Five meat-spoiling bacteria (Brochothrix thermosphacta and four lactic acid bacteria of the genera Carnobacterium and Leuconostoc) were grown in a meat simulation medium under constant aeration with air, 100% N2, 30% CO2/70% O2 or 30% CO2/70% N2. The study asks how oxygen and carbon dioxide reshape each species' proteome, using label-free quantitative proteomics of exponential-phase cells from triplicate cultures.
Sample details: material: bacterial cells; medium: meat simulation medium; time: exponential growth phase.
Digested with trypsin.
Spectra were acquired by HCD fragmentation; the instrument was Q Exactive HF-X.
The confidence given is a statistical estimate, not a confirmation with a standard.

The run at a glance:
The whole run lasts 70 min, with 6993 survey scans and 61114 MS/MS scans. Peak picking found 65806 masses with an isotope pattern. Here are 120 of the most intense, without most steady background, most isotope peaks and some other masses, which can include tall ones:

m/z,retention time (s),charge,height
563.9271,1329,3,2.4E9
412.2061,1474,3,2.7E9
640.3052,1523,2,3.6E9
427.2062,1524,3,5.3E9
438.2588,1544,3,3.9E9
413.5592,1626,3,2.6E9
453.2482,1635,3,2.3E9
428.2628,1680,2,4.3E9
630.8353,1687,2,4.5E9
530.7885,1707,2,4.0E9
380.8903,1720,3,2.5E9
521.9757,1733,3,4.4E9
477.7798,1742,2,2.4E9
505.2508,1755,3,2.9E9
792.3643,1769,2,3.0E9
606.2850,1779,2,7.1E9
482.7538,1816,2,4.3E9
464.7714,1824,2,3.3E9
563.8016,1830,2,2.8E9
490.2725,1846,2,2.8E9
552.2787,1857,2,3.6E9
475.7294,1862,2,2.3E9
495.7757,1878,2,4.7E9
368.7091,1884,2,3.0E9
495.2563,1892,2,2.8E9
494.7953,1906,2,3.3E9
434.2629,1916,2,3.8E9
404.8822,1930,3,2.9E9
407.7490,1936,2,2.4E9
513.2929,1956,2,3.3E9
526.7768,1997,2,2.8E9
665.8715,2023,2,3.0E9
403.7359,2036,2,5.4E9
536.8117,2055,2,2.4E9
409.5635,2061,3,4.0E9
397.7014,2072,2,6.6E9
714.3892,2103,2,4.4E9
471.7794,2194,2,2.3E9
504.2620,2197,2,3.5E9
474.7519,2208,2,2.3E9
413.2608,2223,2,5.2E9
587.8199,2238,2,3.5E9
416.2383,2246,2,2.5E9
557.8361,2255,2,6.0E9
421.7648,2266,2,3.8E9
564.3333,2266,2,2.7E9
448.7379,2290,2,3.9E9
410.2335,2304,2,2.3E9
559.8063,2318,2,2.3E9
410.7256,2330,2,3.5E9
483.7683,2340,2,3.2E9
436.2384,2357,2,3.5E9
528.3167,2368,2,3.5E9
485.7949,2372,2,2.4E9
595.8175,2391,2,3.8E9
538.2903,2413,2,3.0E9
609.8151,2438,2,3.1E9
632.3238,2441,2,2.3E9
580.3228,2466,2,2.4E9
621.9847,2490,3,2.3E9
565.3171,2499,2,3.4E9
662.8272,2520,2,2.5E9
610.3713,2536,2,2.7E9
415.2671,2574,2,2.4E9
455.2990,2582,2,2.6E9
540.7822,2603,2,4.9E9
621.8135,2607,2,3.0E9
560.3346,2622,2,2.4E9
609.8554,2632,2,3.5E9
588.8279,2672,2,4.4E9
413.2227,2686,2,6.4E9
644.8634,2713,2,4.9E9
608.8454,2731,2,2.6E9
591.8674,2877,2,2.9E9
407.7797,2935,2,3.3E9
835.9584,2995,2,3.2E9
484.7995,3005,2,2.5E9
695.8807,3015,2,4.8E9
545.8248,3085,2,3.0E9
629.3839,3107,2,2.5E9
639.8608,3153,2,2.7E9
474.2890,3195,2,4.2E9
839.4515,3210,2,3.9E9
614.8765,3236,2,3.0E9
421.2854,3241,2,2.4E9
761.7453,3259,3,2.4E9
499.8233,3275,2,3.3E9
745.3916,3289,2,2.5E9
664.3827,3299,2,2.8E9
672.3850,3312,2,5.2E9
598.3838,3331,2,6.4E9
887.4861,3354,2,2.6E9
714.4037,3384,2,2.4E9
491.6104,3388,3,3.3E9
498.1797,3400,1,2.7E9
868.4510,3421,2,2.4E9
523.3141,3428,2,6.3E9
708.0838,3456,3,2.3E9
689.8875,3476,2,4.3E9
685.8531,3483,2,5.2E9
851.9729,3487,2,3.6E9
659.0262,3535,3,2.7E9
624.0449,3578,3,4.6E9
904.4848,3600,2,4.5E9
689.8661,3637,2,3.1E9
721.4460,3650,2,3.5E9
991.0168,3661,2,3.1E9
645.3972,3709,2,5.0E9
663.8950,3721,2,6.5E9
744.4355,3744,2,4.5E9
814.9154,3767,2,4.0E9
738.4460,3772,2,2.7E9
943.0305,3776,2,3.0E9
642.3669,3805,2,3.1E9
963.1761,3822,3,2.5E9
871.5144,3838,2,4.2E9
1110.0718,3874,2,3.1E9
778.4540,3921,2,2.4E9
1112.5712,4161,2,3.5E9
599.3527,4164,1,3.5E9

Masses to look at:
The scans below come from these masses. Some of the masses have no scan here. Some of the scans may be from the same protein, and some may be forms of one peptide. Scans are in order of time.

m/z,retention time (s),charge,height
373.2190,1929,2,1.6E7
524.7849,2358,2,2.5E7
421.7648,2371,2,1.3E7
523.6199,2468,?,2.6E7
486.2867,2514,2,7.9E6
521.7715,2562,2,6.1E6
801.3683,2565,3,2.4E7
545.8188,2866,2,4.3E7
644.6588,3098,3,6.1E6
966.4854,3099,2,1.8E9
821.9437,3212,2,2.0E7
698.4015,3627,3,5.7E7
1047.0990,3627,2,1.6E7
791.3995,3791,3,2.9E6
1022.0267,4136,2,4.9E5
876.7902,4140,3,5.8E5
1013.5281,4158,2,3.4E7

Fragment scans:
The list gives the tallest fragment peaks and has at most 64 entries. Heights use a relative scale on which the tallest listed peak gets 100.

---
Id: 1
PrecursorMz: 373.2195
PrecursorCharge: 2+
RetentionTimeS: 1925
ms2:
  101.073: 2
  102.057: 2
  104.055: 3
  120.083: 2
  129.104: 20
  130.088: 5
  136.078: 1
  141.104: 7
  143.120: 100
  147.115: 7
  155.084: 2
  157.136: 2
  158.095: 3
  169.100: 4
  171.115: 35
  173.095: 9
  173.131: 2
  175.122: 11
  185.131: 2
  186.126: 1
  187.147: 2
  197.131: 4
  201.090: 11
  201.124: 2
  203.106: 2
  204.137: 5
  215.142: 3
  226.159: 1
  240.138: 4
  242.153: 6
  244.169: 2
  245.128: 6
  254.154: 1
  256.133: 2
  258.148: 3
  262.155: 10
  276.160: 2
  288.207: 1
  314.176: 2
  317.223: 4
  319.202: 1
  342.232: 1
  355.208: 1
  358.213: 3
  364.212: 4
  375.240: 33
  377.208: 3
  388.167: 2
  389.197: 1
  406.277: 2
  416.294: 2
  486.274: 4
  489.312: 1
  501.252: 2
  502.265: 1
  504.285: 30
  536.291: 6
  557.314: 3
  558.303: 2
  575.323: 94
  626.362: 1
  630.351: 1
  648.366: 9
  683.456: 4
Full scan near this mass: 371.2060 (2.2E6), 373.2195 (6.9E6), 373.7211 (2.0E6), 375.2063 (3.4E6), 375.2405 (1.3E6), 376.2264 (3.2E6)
Matches:
1) GLAEISR 80%
Fragment matches: 175.122 -> y1, 262.155 -> y2, 375.240 -> y3, 504.285 -> y4, 575.323 -> y5, 171.115 -> b2, 242.153 -> b3, 158.095 -> y1-NH3, 245.128 -> y2-NH3, 358.213 -> y3-NH3, 486.274 -> y4-H2O, 557.314 -> y5-H2O, 143.120 -> a2, 364.212 -> p-H2O²⁺, 157.136 -> internal LA-CO, 173.095 -> internal AE-CO, 185.131 -> internal LA, 201.090 -> internal AE, 314.176 -> internal LAE, 102.057 -> E immonium

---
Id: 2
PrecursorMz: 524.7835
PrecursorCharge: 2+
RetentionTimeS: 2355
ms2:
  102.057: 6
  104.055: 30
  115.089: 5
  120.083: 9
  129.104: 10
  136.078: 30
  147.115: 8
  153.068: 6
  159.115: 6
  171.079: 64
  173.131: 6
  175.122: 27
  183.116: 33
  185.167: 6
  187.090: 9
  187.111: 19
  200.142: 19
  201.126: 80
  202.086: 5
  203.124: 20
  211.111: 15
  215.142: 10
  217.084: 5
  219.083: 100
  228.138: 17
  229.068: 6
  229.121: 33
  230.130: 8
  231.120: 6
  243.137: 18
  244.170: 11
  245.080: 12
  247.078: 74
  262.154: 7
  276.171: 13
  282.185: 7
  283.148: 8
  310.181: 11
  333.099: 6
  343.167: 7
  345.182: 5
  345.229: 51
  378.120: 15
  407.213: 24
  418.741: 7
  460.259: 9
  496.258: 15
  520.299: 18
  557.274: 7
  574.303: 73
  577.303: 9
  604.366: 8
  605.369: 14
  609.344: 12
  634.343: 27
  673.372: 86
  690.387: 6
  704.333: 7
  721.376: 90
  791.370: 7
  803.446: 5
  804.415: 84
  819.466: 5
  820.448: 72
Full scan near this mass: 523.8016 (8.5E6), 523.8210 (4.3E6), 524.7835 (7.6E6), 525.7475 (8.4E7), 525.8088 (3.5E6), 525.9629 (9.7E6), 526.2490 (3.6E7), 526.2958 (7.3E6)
Matches:
1) EVVSNLMTR 99%
Fragment matches: 175.122 -> y1, 276.171 -> y2, 407.213 -> y3, 520.299 -> y4, 634.343 -> y5, 721.376 -> y6, 820.448 -> y7, 460.259 -> y8²⁺, 229.121 -> b2, 211.111 -> b2-H2O, 310.181 -> b3-H2O, 102.057 -> a1, 201.126 -> a2, 104.055 -> M immonium
Likely also present: DMMVNDGIR, charge 2, m/z 525.75; its peaks: 247.078 -> b2, 345.229 -> y3, 378.120 -> b3, 574.303 -> y5, 673.372 -> y6, 804.415 -> y7

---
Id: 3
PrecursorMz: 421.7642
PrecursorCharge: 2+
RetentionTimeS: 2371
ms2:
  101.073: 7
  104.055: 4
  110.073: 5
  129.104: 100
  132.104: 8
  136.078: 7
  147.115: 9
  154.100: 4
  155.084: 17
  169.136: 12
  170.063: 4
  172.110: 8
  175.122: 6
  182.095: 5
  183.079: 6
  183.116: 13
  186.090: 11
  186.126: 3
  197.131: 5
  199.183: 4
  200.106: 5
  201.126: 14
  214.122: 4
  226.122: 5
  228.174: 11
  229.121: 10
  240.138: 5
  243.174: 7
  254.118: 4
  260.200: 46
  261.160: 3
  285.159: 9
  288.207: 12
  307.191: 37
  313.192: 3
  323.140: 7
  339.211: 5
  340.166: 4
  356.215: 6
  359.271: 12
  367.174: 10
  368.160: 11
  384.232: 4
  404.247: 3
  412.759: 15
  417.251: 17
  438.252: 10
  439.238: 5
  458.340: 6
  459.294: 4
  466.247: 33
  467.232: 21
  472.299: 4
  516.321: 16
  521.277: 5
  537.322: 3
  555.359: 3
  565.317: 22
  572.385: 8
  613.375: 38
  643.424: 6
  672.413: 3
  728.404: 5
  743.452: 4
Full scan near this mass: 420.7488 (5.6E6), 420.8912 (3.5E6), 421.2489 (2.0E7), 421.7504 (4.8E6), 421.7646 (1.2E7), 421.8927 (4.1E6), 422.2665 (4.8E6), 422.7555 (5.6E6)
Matches:
1) QAANVVKL 99%
Fragment matches: 132.104 -> y1, 260.200 -> y2, 359.271 -> y3, 458.340 -> y4, 572.385 -> y5, 643.424 -> y6, 200.106 -> b2, 356.215 -> b7²⁺, 243.174 -> y2-NH3, 555.359 -> y5-NH3, 182.095 -> b2-H2O, 183.079 -> b2-NH3, 254.118 -> b3-NH3, 367.174 -> b4-H2O, 368.160 -> b4-NH3, 466.247 -> b5-H2O, 467.232 -> b5-NH3, 565.317 -> b6-H2O, 101.073 -> a1, 172.110 -> a2, 412.759 -> p-H2O²⁺, 285.159 -> internal ANV, 313.192 -> internal NVV, 384.232 -> internal ANVV

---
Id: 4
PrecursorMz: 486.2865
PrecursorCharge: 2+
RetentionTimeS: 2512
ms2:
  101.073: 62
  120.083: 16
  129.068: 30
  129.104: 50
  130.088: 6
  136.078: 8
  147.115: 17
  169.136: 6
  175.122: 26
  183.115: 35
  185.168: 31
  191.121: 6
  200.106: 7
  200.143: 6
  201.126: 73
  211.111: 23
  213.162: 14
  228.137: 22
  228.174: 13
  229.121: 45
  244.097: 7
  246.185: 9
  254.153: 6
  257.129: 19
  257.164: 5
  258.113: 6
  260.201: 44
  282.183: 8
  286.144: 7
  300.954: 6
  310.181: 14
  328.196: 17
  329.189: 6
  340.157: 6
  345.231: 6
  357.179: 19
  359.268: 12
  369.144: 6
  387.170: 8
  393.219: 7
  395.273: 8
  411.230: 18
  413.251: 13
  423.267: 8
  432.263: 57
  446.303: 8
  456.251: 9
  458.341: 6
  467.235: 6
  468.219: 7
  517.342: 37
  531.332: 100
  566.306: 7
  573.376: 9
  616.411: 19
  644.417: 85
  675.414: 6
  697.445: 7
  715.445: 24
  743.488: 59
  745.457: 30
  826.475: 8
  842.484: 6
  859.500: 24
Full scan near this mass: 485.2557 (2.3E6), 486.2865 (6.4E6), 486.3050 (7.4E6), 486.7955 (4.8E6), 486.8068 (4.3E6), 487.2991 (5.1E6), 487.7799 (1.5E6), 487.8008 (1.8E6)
Relative to scan 3, the neutral mass is about 129.04 Da heavier. The peaks in common include that scan's y2, y3 and y4.
Matches:
1) GAQAAN[+0.9840]VVKL 80%
Fragment matches: 260.201 -> y2, 359.268 -> y3, 458.341 -> y4, 715.445 -> y7, 129.068 -> b2, 257.129 -> b3, 826.475 -> y8-NH3, 101.073 -> a2

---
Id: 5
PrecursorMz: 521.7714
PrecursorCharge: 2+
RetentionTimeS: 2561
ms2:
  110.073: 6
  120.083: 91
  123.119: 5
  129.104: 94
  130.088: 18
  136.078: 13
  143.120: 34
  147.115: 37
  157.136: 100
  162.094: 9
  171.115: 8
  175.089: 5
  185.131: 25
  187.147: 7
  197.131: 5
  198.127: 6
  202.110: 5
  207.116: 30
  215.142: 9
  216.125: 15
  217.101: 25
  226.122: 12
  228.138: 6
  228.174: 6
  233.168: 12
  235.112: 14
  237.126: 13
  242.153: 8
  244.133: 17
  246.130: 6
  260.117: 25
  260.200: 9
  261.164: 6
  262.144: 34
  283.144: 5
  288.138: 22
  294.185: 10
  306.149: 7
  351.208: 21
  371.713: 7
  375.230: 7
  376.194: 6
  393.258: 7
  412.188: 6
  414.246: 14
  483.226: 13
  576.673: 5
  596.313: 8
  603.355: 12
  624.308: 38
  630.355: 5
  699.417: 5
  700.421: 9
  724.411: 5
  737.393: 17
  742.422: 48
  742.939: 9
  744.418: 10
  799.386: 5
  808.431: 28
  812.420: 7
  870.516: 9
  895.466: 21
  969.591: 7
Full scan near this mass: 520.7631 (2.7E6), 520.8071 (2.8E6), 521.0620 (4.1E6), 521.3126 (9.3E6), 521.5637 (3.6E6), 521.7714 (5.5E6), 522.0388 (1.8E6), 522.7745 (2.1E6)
Matches:
1) FSAITGDGFK 99%
Fragment matches: 147.115 -> y1, 294.185 -> y2, 351.208 -> y3, 624.308 -> y6, 737.393 -> y7, 808.431 -> y8, 895.466 -> y9, 235.112 -> b2, 306.149 -> b3, 129.104 -> y1-H2O, 130.088 -> y1-NH3, 217.101 -> b2-H2O, 288.138 -> b3-H2O, 207.116 -> a2, 120.083 -> F immonium

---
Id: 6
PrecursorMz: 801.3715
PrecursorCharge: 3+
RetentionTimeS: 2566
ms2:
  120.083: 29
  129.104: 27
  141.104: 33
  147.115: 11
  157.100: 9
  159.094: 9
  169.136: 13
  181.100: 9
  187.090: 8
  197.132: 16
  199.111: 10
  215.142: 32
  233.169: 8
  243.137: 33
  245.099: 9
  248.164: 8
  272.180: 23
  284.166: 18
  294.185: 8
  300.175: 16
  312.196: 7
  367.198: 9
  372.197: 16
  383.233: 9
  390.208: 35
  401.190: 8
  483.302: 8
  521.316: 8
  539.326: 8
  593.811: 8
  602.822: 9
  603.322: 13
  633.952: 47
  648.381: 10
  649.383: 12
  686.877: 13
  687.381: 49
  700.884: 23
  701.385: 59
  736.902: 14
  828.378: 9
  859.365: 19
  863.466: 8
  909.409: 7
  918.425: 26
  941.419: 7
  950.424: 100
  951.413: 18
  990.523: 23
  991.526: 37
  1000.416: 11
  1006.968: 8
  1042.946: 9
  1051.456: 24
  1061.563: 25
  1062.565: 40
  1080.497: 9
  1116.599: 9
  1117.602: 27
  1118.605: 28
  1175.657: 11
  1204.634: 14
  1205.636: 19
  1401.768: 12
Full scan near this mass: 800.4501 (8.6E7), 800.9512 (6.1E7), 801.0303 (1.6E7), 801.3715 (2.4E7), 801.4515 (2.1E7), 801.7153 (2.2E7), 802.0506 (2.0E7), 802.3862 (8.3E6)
Matches:
1) LWGNNVEQMSEINNDHC[+57.0215]NAR with an M+1 precursor 40%
Fragment matches: 1000.416 -> y8, 859.365 -> y14²⁺, 1051.456 -> y18²⁺, 300.175 -> b2, 941.419 -> b16²⁺, 1042.946 -> y18-NH3²⁺, 272.180 -> a2, 159.094 -> W immonium

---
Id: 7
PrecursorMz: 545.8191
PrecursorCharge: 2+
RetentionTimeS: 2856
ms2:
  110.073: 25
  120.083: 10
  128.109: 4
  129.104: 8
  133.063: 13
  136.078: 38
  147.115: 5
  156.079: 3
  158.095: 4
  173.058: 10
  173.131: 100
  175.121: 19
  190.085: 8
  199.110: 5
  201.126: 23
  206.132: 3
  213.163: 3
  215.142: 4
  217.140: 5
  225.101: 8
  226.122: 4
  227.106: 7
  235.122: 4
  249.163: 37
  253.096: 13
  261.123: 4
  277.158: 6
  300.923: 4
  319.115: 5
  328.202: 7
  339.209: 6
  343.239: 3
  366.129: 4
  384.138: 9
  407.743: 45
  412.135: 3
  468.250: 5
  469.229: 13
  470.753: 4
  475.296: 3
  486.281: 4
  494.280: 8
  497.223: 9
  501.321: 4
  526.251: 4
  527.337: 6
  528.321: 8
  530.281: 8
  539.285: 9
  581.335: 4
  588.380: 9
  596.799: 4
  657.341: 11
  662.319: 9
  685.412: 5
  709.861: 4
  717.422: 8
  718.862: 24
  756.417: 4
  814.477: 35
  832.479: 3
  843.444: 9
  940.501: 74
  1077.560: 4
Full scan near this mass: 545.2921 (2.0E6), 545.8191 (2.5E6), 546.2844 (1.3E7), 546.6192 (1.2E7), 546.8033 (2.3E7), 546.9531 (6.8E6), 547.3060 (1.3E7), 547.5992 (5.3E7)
Matches:
1) YLPEIQLSK 99%
Fragment matches: 147.115 -> y1, 475.296 -> y4, 588.380 -> y5, 717.422 -> y6, 814.477 -> y7, 407.743 -> y7²⁺, 277.158 -> b2, 129.104 -> y1-H2O, 249.163 -> a2, 468.250 -> internal PEIQ, 581.335 -> internal PEIQL, 136.078 -> Y immonium
Likely also present: SLLMDHPSVYGYVR, charge 3, m/z 546.28; its peaks: 175.121 -> y1, 201.126 -> b2, 494.280 -> y4, 657.341 -> y5, 756.417 -> y6, 843.444 -> y7, 940.501 -> y8, 1077.560 -> y9

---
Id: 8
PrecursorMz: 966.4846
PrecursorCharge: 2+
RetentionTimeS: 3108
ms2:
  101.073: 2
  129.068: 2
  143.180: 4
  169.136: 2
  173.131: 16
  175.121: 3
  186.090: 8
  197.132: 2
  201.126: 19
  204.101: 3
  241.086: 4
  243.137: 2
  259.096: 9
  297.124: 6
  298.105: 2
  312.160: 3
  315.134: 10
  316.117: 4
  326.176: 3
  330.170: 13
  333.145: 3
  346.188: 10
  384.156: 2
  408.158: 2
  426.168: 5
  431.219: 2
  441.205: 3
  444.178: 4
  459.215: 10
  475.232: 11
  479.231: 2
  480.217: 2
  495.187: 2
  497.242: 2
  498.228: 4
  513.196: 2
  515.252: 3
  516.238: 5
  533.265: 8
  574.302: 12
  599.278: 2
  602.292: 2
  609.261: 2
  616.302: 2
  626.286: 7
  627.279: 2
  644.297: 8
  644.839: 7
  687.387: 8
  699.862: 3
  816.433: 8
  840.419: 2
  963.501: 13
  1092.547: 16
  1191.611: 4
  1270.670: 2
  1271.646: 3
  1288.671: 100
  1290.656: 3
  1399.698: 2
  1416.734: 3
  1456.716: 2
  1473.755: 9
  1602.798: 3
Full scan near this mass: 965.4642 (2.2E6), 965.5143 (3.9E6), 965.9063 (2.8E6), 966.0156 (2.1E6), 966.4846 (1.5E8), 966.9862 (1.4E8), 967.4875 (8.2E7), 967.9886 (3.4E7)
Matches:
1) TLDEGQPVEFEIVEGNR 99%
Fragment matches: 175.121 -> y1, 346.188 -> y3, 475.232 -> y4, 574.302 -> y5, 687.387 -> y6, 816.433 -> y7, 963.501 -> y8, 1092.547 -> y9, 1191.611 -> y10, 1288.671 -> y11, 644.839 -> y11²⁺, 1416.734 -> y12, 1473.755 -> y13, 1602.798 -> y14, 330.170 -> b3, 459.215 -> b4, 516.238 -> b5, 644.297 -> b6, 840.419 -> b8, 1270.670 -> y11-H2O, 1271.646 -> y11-NH3, 1399.698 -> y12-NH3, 699.862 -> y12-H2O²⁺, 1456.716 -> y13-NH3, 197.132 -> b2-H2O, 312.160 -> b3-H2O, 441.205 -> b4-H2O, 498.228 -> b5-H2O, 626.286 -> b6-H2O, 431.219 -> a4, 616.302 -> a6, 186.090 -> internal GQ, 243.137 -> internal EI, 297.124 -> internal EGQ-H2O, 315.134 -> internal EGQ, 326.176 -> internal PVE, 602.292 -> internal PVEFE, 101.073 -> Q immonium

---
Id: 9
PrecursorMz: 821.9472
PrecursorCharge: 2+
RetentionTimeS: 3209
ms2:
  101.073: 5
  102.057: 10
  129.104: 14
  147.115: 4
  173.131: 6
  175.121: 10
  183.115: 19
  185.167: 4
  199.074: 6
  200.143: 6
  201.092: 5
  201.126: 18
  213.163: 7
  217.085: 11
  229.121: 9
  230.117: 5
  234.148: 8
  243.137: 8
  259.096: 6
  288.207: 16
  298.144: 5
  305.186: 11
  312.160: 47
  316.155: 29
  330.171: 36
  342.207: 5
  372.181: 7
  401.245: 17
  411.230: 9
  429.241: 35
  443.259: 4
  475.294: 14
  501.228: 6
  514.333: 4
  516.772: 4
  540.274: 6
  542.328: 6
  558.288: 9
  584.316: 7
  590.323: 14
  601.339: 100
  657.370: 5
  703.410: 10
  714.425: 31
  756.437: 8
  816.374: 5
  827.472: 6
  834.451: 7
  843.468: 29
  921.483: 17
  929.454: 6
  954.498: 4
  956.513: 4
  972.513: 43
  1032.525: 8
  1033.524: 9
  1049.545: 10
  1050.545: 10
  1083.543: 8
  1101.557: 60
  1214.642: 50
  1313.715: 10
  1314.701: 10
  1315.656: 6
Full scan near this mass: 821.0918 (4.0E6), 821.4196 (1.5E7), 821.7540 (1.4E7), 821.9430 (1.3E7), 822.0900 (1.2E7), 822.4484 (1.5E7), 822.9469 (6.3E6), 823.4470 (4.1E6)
Matches:
1) ISEVLEEEIPSELR 90%
Fragment matches: 175.121 -> y1, 288.207 -> y2, 601.339 -> y5, 714.425 -> y6, 843.468 -> y7, 972.513 -> y8, 1101.557 -> y9, 1214.642 -> y10, 1313.715 -> y11, 201.126 -> b2, 330.171 -> b3, 429.241 -> b4, 542.328 -> b5, 929.454 -> b8, 584.316 -> y5-NH3, 954.498 -> y8-H2O, 1083.543 -> y9-H2O, 183.115 -> b2-H2O, 312.160 -> b3-H2O, 411.230 -> b4-H2O, 173.131 -> a2, 401.245 -> a4, 514.333 -> a5, 185.167 -> internal VL-CO, 199.074 -> internal SE-H2O, 213.163 -> internal VL, 217.085 -> internal SE, 229.121 -> internal EV, 243.137 -> internal LE, 259.096 -> internal EE, 298.144 -> internal SEV-H2O, 316.155 -> internal SEV, 342.207 -> internal EVL, 372.181 -> internal LEE, 501.228 -> internal LEEE, 102.057 -> E immonium
Likely also present: AKVETQVAEENNVQSMIDGLASK, charge 3, m/z 821.09; its peaks: 147.115 -> y1, 200.143 -> b2, 234.148 -> y2, 305.186 -> y3, 475.294 -> y5, 590.323 -> y6, 657.370 -> b6, 703.410 -> y7, 756.437 -> b7, 827.472 -> b8, 834.451 -> y8, 921.483 -> y9, 956.513 -> b9, 1049.545 -> y10

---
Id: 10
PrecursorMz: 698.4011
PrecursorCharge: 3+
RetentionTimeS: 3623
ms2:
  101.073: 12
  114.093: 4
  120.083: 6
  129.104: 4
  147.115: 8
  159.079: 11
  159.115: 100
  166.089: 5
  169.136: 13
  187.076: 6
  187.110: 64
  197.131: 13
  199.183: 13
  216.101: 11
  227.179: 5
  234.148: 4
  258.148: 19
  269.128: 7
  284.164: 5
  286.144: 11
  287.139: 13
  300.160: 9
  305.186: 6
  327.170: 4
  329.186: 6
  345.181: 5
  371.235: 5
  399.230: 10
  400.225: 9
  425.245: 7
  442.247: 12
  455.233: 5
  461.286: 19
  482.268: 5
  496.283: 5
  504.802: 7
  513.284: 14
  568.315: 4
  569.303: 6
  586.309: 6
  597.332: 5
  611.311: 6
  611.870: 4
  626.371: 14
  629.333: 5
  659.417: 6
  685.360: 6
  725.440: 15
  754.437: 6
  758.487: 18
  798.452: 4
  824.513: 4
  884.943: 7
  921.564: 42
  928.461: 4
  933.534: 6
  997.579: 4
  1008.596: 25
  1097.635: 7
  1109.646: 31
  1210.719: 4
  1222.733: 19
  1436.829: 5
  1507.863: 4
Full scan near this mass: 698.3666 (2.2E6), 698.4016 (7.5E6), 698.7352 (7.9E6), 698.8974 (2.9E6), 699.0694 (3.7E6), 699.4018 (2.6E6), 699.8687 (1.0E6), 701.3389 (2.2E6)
Matches:
1) SVASQLADVLTSPVVIAHASK 99%
Fragment matches: 147.115 -> y1, 234.148 -> y2, 305.186 -> y3, 442.247 -> y4, 513.284 -> y5, 626.371 -> y6, 725.440 -> y7, 824.513 -> y8, 921.564 -> y9, 461.286 -> y9²⁺, 1008.596 -> y10, 504.802 -> y10²⁺, 1109.646 -> y11, 1222.733 -> y12, 611.870 -> y12²⁺, 1436.829 -> y14, 1507.863 -> y15, 754.437 -> y15²⁺, 187.110 -> b2, 258.148 -> b3, 345.181 -> b4, 129.104 -> y1-H2O, 327.170 -> b4-H2O, 455.233 -> b5-H2O, 568.315 -> b6-H2O, 569.303 -> b6-NH3, 159.115 -> a2, 159.079 -> internal AS, 169.136 -> internal PV-CO, 187.076 -> internal AD, 197.131 -> internal PV, 216.101 -> internal SQ, 269.128 -> internal ASQ-H2O, 284.164 -> internal SPV, 286.144 -> internal ADV, 287.139 -> internal ASQ, 300.160 -> internal LAD, 329.186 -> internal SQL, 399.230 -> internal LADV, 400.225 -> internal ASQL, 101.073 -> Q immonium

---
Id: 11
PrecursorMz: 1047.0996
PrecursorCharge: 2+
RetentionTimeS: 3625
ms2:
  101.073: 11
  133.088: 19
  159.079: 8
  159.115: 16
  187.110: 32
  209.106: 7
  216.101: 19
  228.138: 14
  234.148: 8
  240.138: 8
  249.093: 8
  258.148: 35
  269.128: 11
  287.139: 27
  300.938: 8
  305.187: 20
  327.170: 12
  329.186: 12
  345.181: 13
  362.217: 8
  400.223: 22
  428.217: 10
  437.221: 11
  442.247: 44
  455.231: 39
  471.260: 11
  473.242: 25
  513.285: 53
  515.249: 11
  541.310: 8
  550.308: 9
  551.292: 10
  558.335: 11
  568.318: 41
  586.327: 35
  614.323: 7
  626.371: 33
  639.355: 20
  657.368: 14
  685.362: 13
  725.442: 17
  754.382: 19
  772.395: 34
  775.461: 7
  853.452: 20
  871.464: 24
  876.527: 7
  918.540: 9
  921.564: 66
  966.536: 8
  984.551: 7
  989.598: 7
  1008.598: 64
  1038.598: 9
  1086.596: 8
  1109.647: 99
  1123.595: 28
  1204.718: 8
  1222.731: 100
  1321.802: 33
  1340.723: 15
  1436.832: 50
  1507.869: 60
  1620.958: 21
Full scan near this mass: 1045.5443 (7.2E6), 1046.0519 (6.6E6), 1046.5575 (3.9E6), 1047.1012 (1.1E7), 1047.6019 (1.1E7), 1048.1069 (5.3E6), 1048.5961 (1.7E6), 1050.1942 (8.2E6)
Same neutral mass as scan 10, in a different charge state and at about the same time. The peaks in common include scan 10's y6, y7, y9, y10, y11, y12, y14 and y15.
Matches:
1) SVASQLADVLTSPVVIAHASK 99%
Fragment matches: 234.148 -> y2, 305.187 -> y3, 442.247 -> y4, 513.285 -> y5, 626.371 -> y6, 725.442 -> y7, 921.564 -> y9, 1008.598 -> y10, 1109.647 -> y11, 1222.731 -> y12, 1321.802 -> y13, 1436.832 -> y14, 1507.869 -> y15, 1620.958 -> y16, 187.110 -> b2, 258.148 -> b3, 345.181 -> b4, 473.242 -> b5, 586.327 -> b6, 657.368 -> b7, 772.395 -> b8, 871.464 -> b9, 984.551 -> b10, 1204.718 -> y12-H2O, 240.138 -> b3-H2O, 327.170 -> b4-H2O, 455.231 -> b5-H2O, 568.318 -> b6-H2O, 639.355 -> b7-H2O, 754.382 -> b8-H2O, 853.452 -> b9-H2O, 966.536 -> b10-H2O, 159.115 -> a2, 558.335 -> a6, 159.079 -> internal AS, 209.106 -> internal AH, 216.101 -> internal SQ, 269.128 -> internal ASQ-H2O, 287.139 -> internal ASQ, 329.186 -> internal SQL, 400.223 -> internal ASQL, 428.217 -> internal QLAD, 101.073 -> Q immonium

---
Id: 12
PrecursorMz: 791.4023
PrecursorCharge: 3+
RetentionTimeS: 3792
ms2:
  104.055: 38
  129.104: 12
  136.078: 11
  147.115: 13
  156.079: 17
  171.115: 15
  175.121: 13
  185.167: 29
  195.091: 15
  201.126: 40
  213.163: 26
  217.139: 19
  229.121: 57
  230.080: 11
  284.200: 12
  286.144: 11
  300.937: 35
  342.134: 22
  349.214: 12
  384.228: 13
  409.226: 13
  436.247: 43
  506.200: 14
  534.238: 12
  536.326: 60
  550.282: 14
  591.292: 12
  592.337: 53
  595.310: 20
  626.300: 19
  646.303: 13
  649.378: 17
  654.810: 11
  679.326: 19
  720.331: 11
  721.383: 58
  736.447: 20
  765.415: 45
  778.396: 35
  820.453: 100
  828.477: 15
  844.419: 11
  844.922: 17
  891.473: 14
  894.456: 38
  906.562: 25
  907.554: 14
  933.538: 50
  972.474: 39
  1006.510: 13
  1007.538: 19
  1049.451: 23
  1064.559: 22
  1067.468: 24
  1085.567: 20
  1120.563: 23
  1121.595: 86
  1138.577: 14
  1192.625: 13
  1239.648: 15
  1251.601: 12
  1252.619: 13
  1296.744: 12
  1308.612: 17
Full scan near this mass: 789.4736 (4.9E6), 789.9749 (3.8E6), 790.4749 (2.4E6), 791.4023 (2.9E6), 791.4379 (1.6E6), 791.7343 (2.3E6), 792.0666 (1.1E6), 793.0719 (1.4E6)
Matches:
1) GHNLQEVLDNMGMIVEGVSTTK 99%
Fragment matches: 147.115 -> y1, 349.214 -> y3, 436.247 -> y4, 592.337 -> y6, 721.383 -> y7, 820.453 -> y8, 933.538 -> y9, 1121.595 -> y11, 195.091 -> b2, 550.282 -> b5, 679.326 -> b6, 778.396 -> b7, 891.473 -> b8, 1006.510 -> b9, 1120.563 -> b10, 1251.601 -> b11, 626.300 -> b11²⁺, 1308.612 -> b12, 654.810 -> b12²⁺, 720.331 -> b13²⁺, 129.104 -> y1-H2O, 646.303 -> b12-NH3²⁺, 185.167 -> internal VL-CO, 201.126 -> internal EV-CO, 213.163 -> internal VL, 229.121 -> internal EV, 230.080 -> internal DN, 286.144 -> internal VEG, 104.055 -> M immonium

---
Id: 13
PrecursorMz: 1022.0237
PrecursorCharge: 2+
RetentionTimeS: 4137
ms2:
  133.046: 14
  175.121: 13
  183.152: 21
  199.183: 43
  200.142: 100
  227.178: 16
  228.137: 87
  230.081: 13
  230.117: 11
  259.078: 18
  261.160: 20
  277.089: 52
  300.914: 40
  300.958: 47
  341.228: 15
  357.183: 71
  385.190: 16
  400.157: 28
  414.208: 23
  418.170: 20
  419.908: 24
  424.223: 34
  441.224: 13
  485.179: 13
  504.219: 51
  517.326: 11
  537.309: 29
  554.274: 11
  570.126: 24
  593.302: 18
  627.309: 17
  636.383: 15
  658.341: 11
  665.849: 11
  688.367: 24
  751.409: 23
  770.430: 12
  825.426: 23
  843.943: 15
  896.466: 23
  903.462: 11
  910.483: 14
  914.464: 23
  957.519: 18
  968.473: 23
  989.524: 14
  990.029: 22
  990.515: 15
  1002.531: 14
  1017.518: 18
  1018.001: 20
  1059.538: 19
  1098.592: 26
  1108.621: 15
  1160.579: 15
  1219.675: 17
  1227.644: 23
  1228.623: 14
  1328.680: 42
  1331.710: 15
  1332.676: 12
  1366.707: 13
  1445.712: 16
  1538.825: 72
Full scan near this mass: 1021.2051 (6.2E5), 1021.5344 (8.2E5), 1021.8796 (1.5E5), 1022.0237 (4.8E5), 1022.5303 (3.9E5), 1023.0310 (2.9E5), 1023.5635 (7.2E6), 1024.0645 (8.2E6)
Matches:
1) NIEM[+15.9949]PITEAIYDVLYNK with an M+1 precursor 99%
Fragment matches: 261.160 -> y2, 424.223 -> y3, 537.309 -> y4, 636.383 -> y5, 751.409 -> y6, 914.464 -> y7, 1098.592 -> y9, 1227.644 -> y10, 1328.680 -> y11, 1538.825 -> y13, 228.137 -> b2, 357.183 -> b3, 504.219 -> b4, 896.466 -> y7-H2O, 200.142 -> a2, 989.524 -> p-CH4SO²⁺, 259.078 -> internal EM[+15.9949]-H2O, 277.089 -> internal EM[+15.9949], 990.029 -> p-CH4SO²⁺ M+1

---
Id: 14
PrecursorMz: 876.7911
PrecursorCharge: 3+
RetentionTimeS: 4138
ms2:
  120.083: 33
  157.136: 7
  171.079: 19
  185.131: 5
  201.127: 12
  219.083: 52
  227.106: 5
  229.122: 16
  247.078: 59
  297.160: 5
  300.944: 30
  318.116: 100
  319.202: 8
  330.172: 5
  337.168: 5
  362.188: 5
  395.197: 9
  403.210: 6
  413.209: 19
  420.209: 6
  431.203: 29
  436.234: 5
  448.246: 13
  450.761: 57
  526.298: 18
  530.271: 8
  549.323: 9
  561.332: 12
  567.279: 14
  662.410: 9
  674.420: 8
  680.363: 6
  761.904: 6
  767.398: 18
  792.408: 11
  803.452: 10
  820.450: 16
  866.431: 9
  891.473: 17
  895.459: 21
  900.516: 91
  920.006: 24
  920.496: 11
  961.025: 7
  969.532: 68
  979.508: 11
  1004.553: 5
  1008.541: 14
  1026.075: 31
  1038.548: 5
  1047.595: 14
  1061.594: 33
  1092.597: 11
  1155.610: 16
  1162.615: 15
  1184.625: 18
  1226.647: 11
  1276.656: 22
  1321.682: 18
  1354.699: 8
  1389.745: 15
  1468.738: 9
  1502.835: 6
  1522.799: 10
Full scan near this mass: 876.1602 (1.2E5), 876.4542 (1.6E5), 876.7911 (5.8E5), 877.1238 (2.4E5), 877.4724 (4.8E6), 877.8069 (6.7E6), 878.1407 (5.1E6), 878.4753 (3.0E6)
Matches:
1) DITTITSASTNPAGAAFIQSLFMNR with an M+1 precursor 98%
Fragment matches: 420.209 -> y3, 567.279 -> y4, 680.363 -> y5, 767.398 -> y6, 895.459 -> y7, 1008.541 -> y8, 1155.610 -> y9, 1226.647 -> y10, 1354.699 -> y12, 1522.799 -> y14, 761.904 -> y14²⁺, 229.122 -> b2, 330.172 -> b3, 413.209 -> b4-H2O, 526.298 -> b5-H2O, 201.127 -> a2, 120.083 -> F immonium

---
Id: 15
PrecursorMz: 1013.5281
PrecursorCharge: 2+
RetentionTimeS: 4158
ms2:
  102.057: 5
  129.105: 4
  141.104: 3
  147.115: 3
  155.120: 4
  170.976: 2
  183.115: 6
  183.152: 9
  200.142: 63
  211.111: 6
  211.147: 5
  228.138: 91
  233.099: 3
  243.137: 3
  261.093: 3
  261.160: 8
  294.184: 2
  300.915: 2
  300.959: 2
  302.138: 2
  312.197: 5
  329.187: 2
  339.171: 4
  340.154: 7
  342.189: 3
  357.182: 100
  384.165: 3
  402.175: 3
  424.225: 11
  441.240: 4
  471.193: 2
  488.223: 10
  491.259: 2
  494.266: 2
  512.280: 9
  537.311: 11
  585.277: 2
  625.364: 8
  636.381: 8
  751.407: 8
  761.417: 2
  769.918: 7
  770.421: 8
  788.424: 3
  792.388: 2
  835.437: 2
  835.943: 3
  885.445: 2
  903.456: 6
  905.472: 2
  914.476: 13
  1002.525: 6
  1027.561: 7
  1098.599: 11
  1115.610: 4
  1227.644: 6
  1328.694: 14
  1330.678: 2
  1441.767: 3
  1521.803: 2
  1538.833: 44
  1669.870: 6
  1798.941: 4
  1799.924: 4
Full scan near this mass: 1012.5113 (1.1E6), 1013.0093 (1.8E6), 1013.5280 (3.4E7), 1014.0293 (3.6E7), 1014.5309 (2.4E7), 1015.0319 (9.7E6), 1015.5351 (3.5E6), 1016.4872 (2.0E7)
Matches:
1) NIEMPITEAIYDVLYNK 99%
Fragment matches: 147.115 -> y1, 261.160 -> y2, 424.225 -> y3, 537.311 -> y4, 636.381 -> y5, 751.407 -> y6, 914.476 -> y7, 1027.561 -> y8, 1098.599 -> y9, 1227.644 -> y10, 1328.694 -> y11, 1441.767 -> y12, 1538.833 -> y13, 769.918 -> y13²⁺, 1669.870 -> y14, 835.437 -> y14²⁺, 228.138 -> b2, 357.182 -> b3, 488.223 -> b4, 585.277 -> b5, 129.105 -> y1-H2O, 1521.803 -> y13-NH3, 211.111 -> b2-NH3, 339.171 -> b3-H2O, 340.154 -> b3-NH3, 471.193 -> b4-NH3, 200.142 -> a2, 329.187 -> a3, 183.152 -> internal PI-CO, 211.147 -> internal PI, 233.099 -> internal EM-CO, 243.137 -> internal IE, 261.093 -> internal EM, 294.184 -> internal PIT-H2O, 302.138 -> internal TEA, 312.197 -> internal PIT, 342.189 -> internal MPI, 441.240 -> internal PITE, 491.259 -> internal IYDV, 512.280 -> internal PITEA, 625.364 -> internal PITEAI, 102.057 -> E immonium, 770.421 -> y13²⁺ M+1, 835.943 -> y14²⁺ M+1

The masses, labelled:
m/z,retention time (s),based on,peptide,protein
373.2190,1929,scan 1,GLAEISR (uncertain),"gpsA, if the peptide is right"
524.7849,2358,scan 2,EVVSNLMTR,gpsA
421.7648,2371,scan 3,QAANVVKL,cspD
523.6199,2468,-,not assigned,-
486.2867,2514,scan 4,GAQAAN[+0.9840]VVKL (uncertain),"cspD, if the peptide is right"
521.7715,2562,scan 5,FSAITGDGFK,cspD
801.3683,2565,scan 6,LWGNNVEQMSEINNDHC[+57.0215]NAR with an M+1 precursor (only a guess),"gpsA, if the peptide is right"
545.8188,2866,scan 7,YLPEIQLSK,gpsA
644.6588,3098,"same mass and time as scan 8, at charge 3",TLDEGQPVEFEIVEGNR,a variant or close relative of cspD
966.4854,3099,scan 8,TLDEGQPVEFEIVEGNR,a variant or close relative of cspD
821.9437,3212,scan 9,ISEVLEEEIPSELR,gpsA
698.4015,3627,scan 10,SVASQLADVLTSPVVIAHASK,gpsA
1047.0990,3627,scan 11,SVASQLADVLTSPVVIAHASK,gpsA
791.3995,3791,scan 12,GHNLQEVLDNMGMIVEGVSTTK,gpsA
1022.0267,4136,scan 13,NIEM[+15.9949]PITEAIYDVLYNK with an M+1 precursor,gpsA
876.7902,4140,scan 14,DITTITSASTNPAGAAFIQSLFMNR with an M+1 precursor,gpsA
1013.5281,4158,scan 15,NIEMPITEAIYDVLYNK,gpsA

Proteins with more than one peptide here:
- Scans 2, 7, 9, 10, 11, 12, 13, 14 and 15: 7 peptides of Glycerol-3-phosphate dehydrogenase [NAD(P)+] (gpsA, A0A7Z8D0U1). These scans cover residues 50-58, 87-107, 117-130, 149-173, 268-289, 299-315 and 320-328 of its 334 residues. Scans 1 and 6 may belong here too.
- Scans 3, 5 and 8: 3 peptides of Cold-shock protein CspD (cspD, A0AAW8R8B2) or of its close relatives. Scan 4 may belong here too.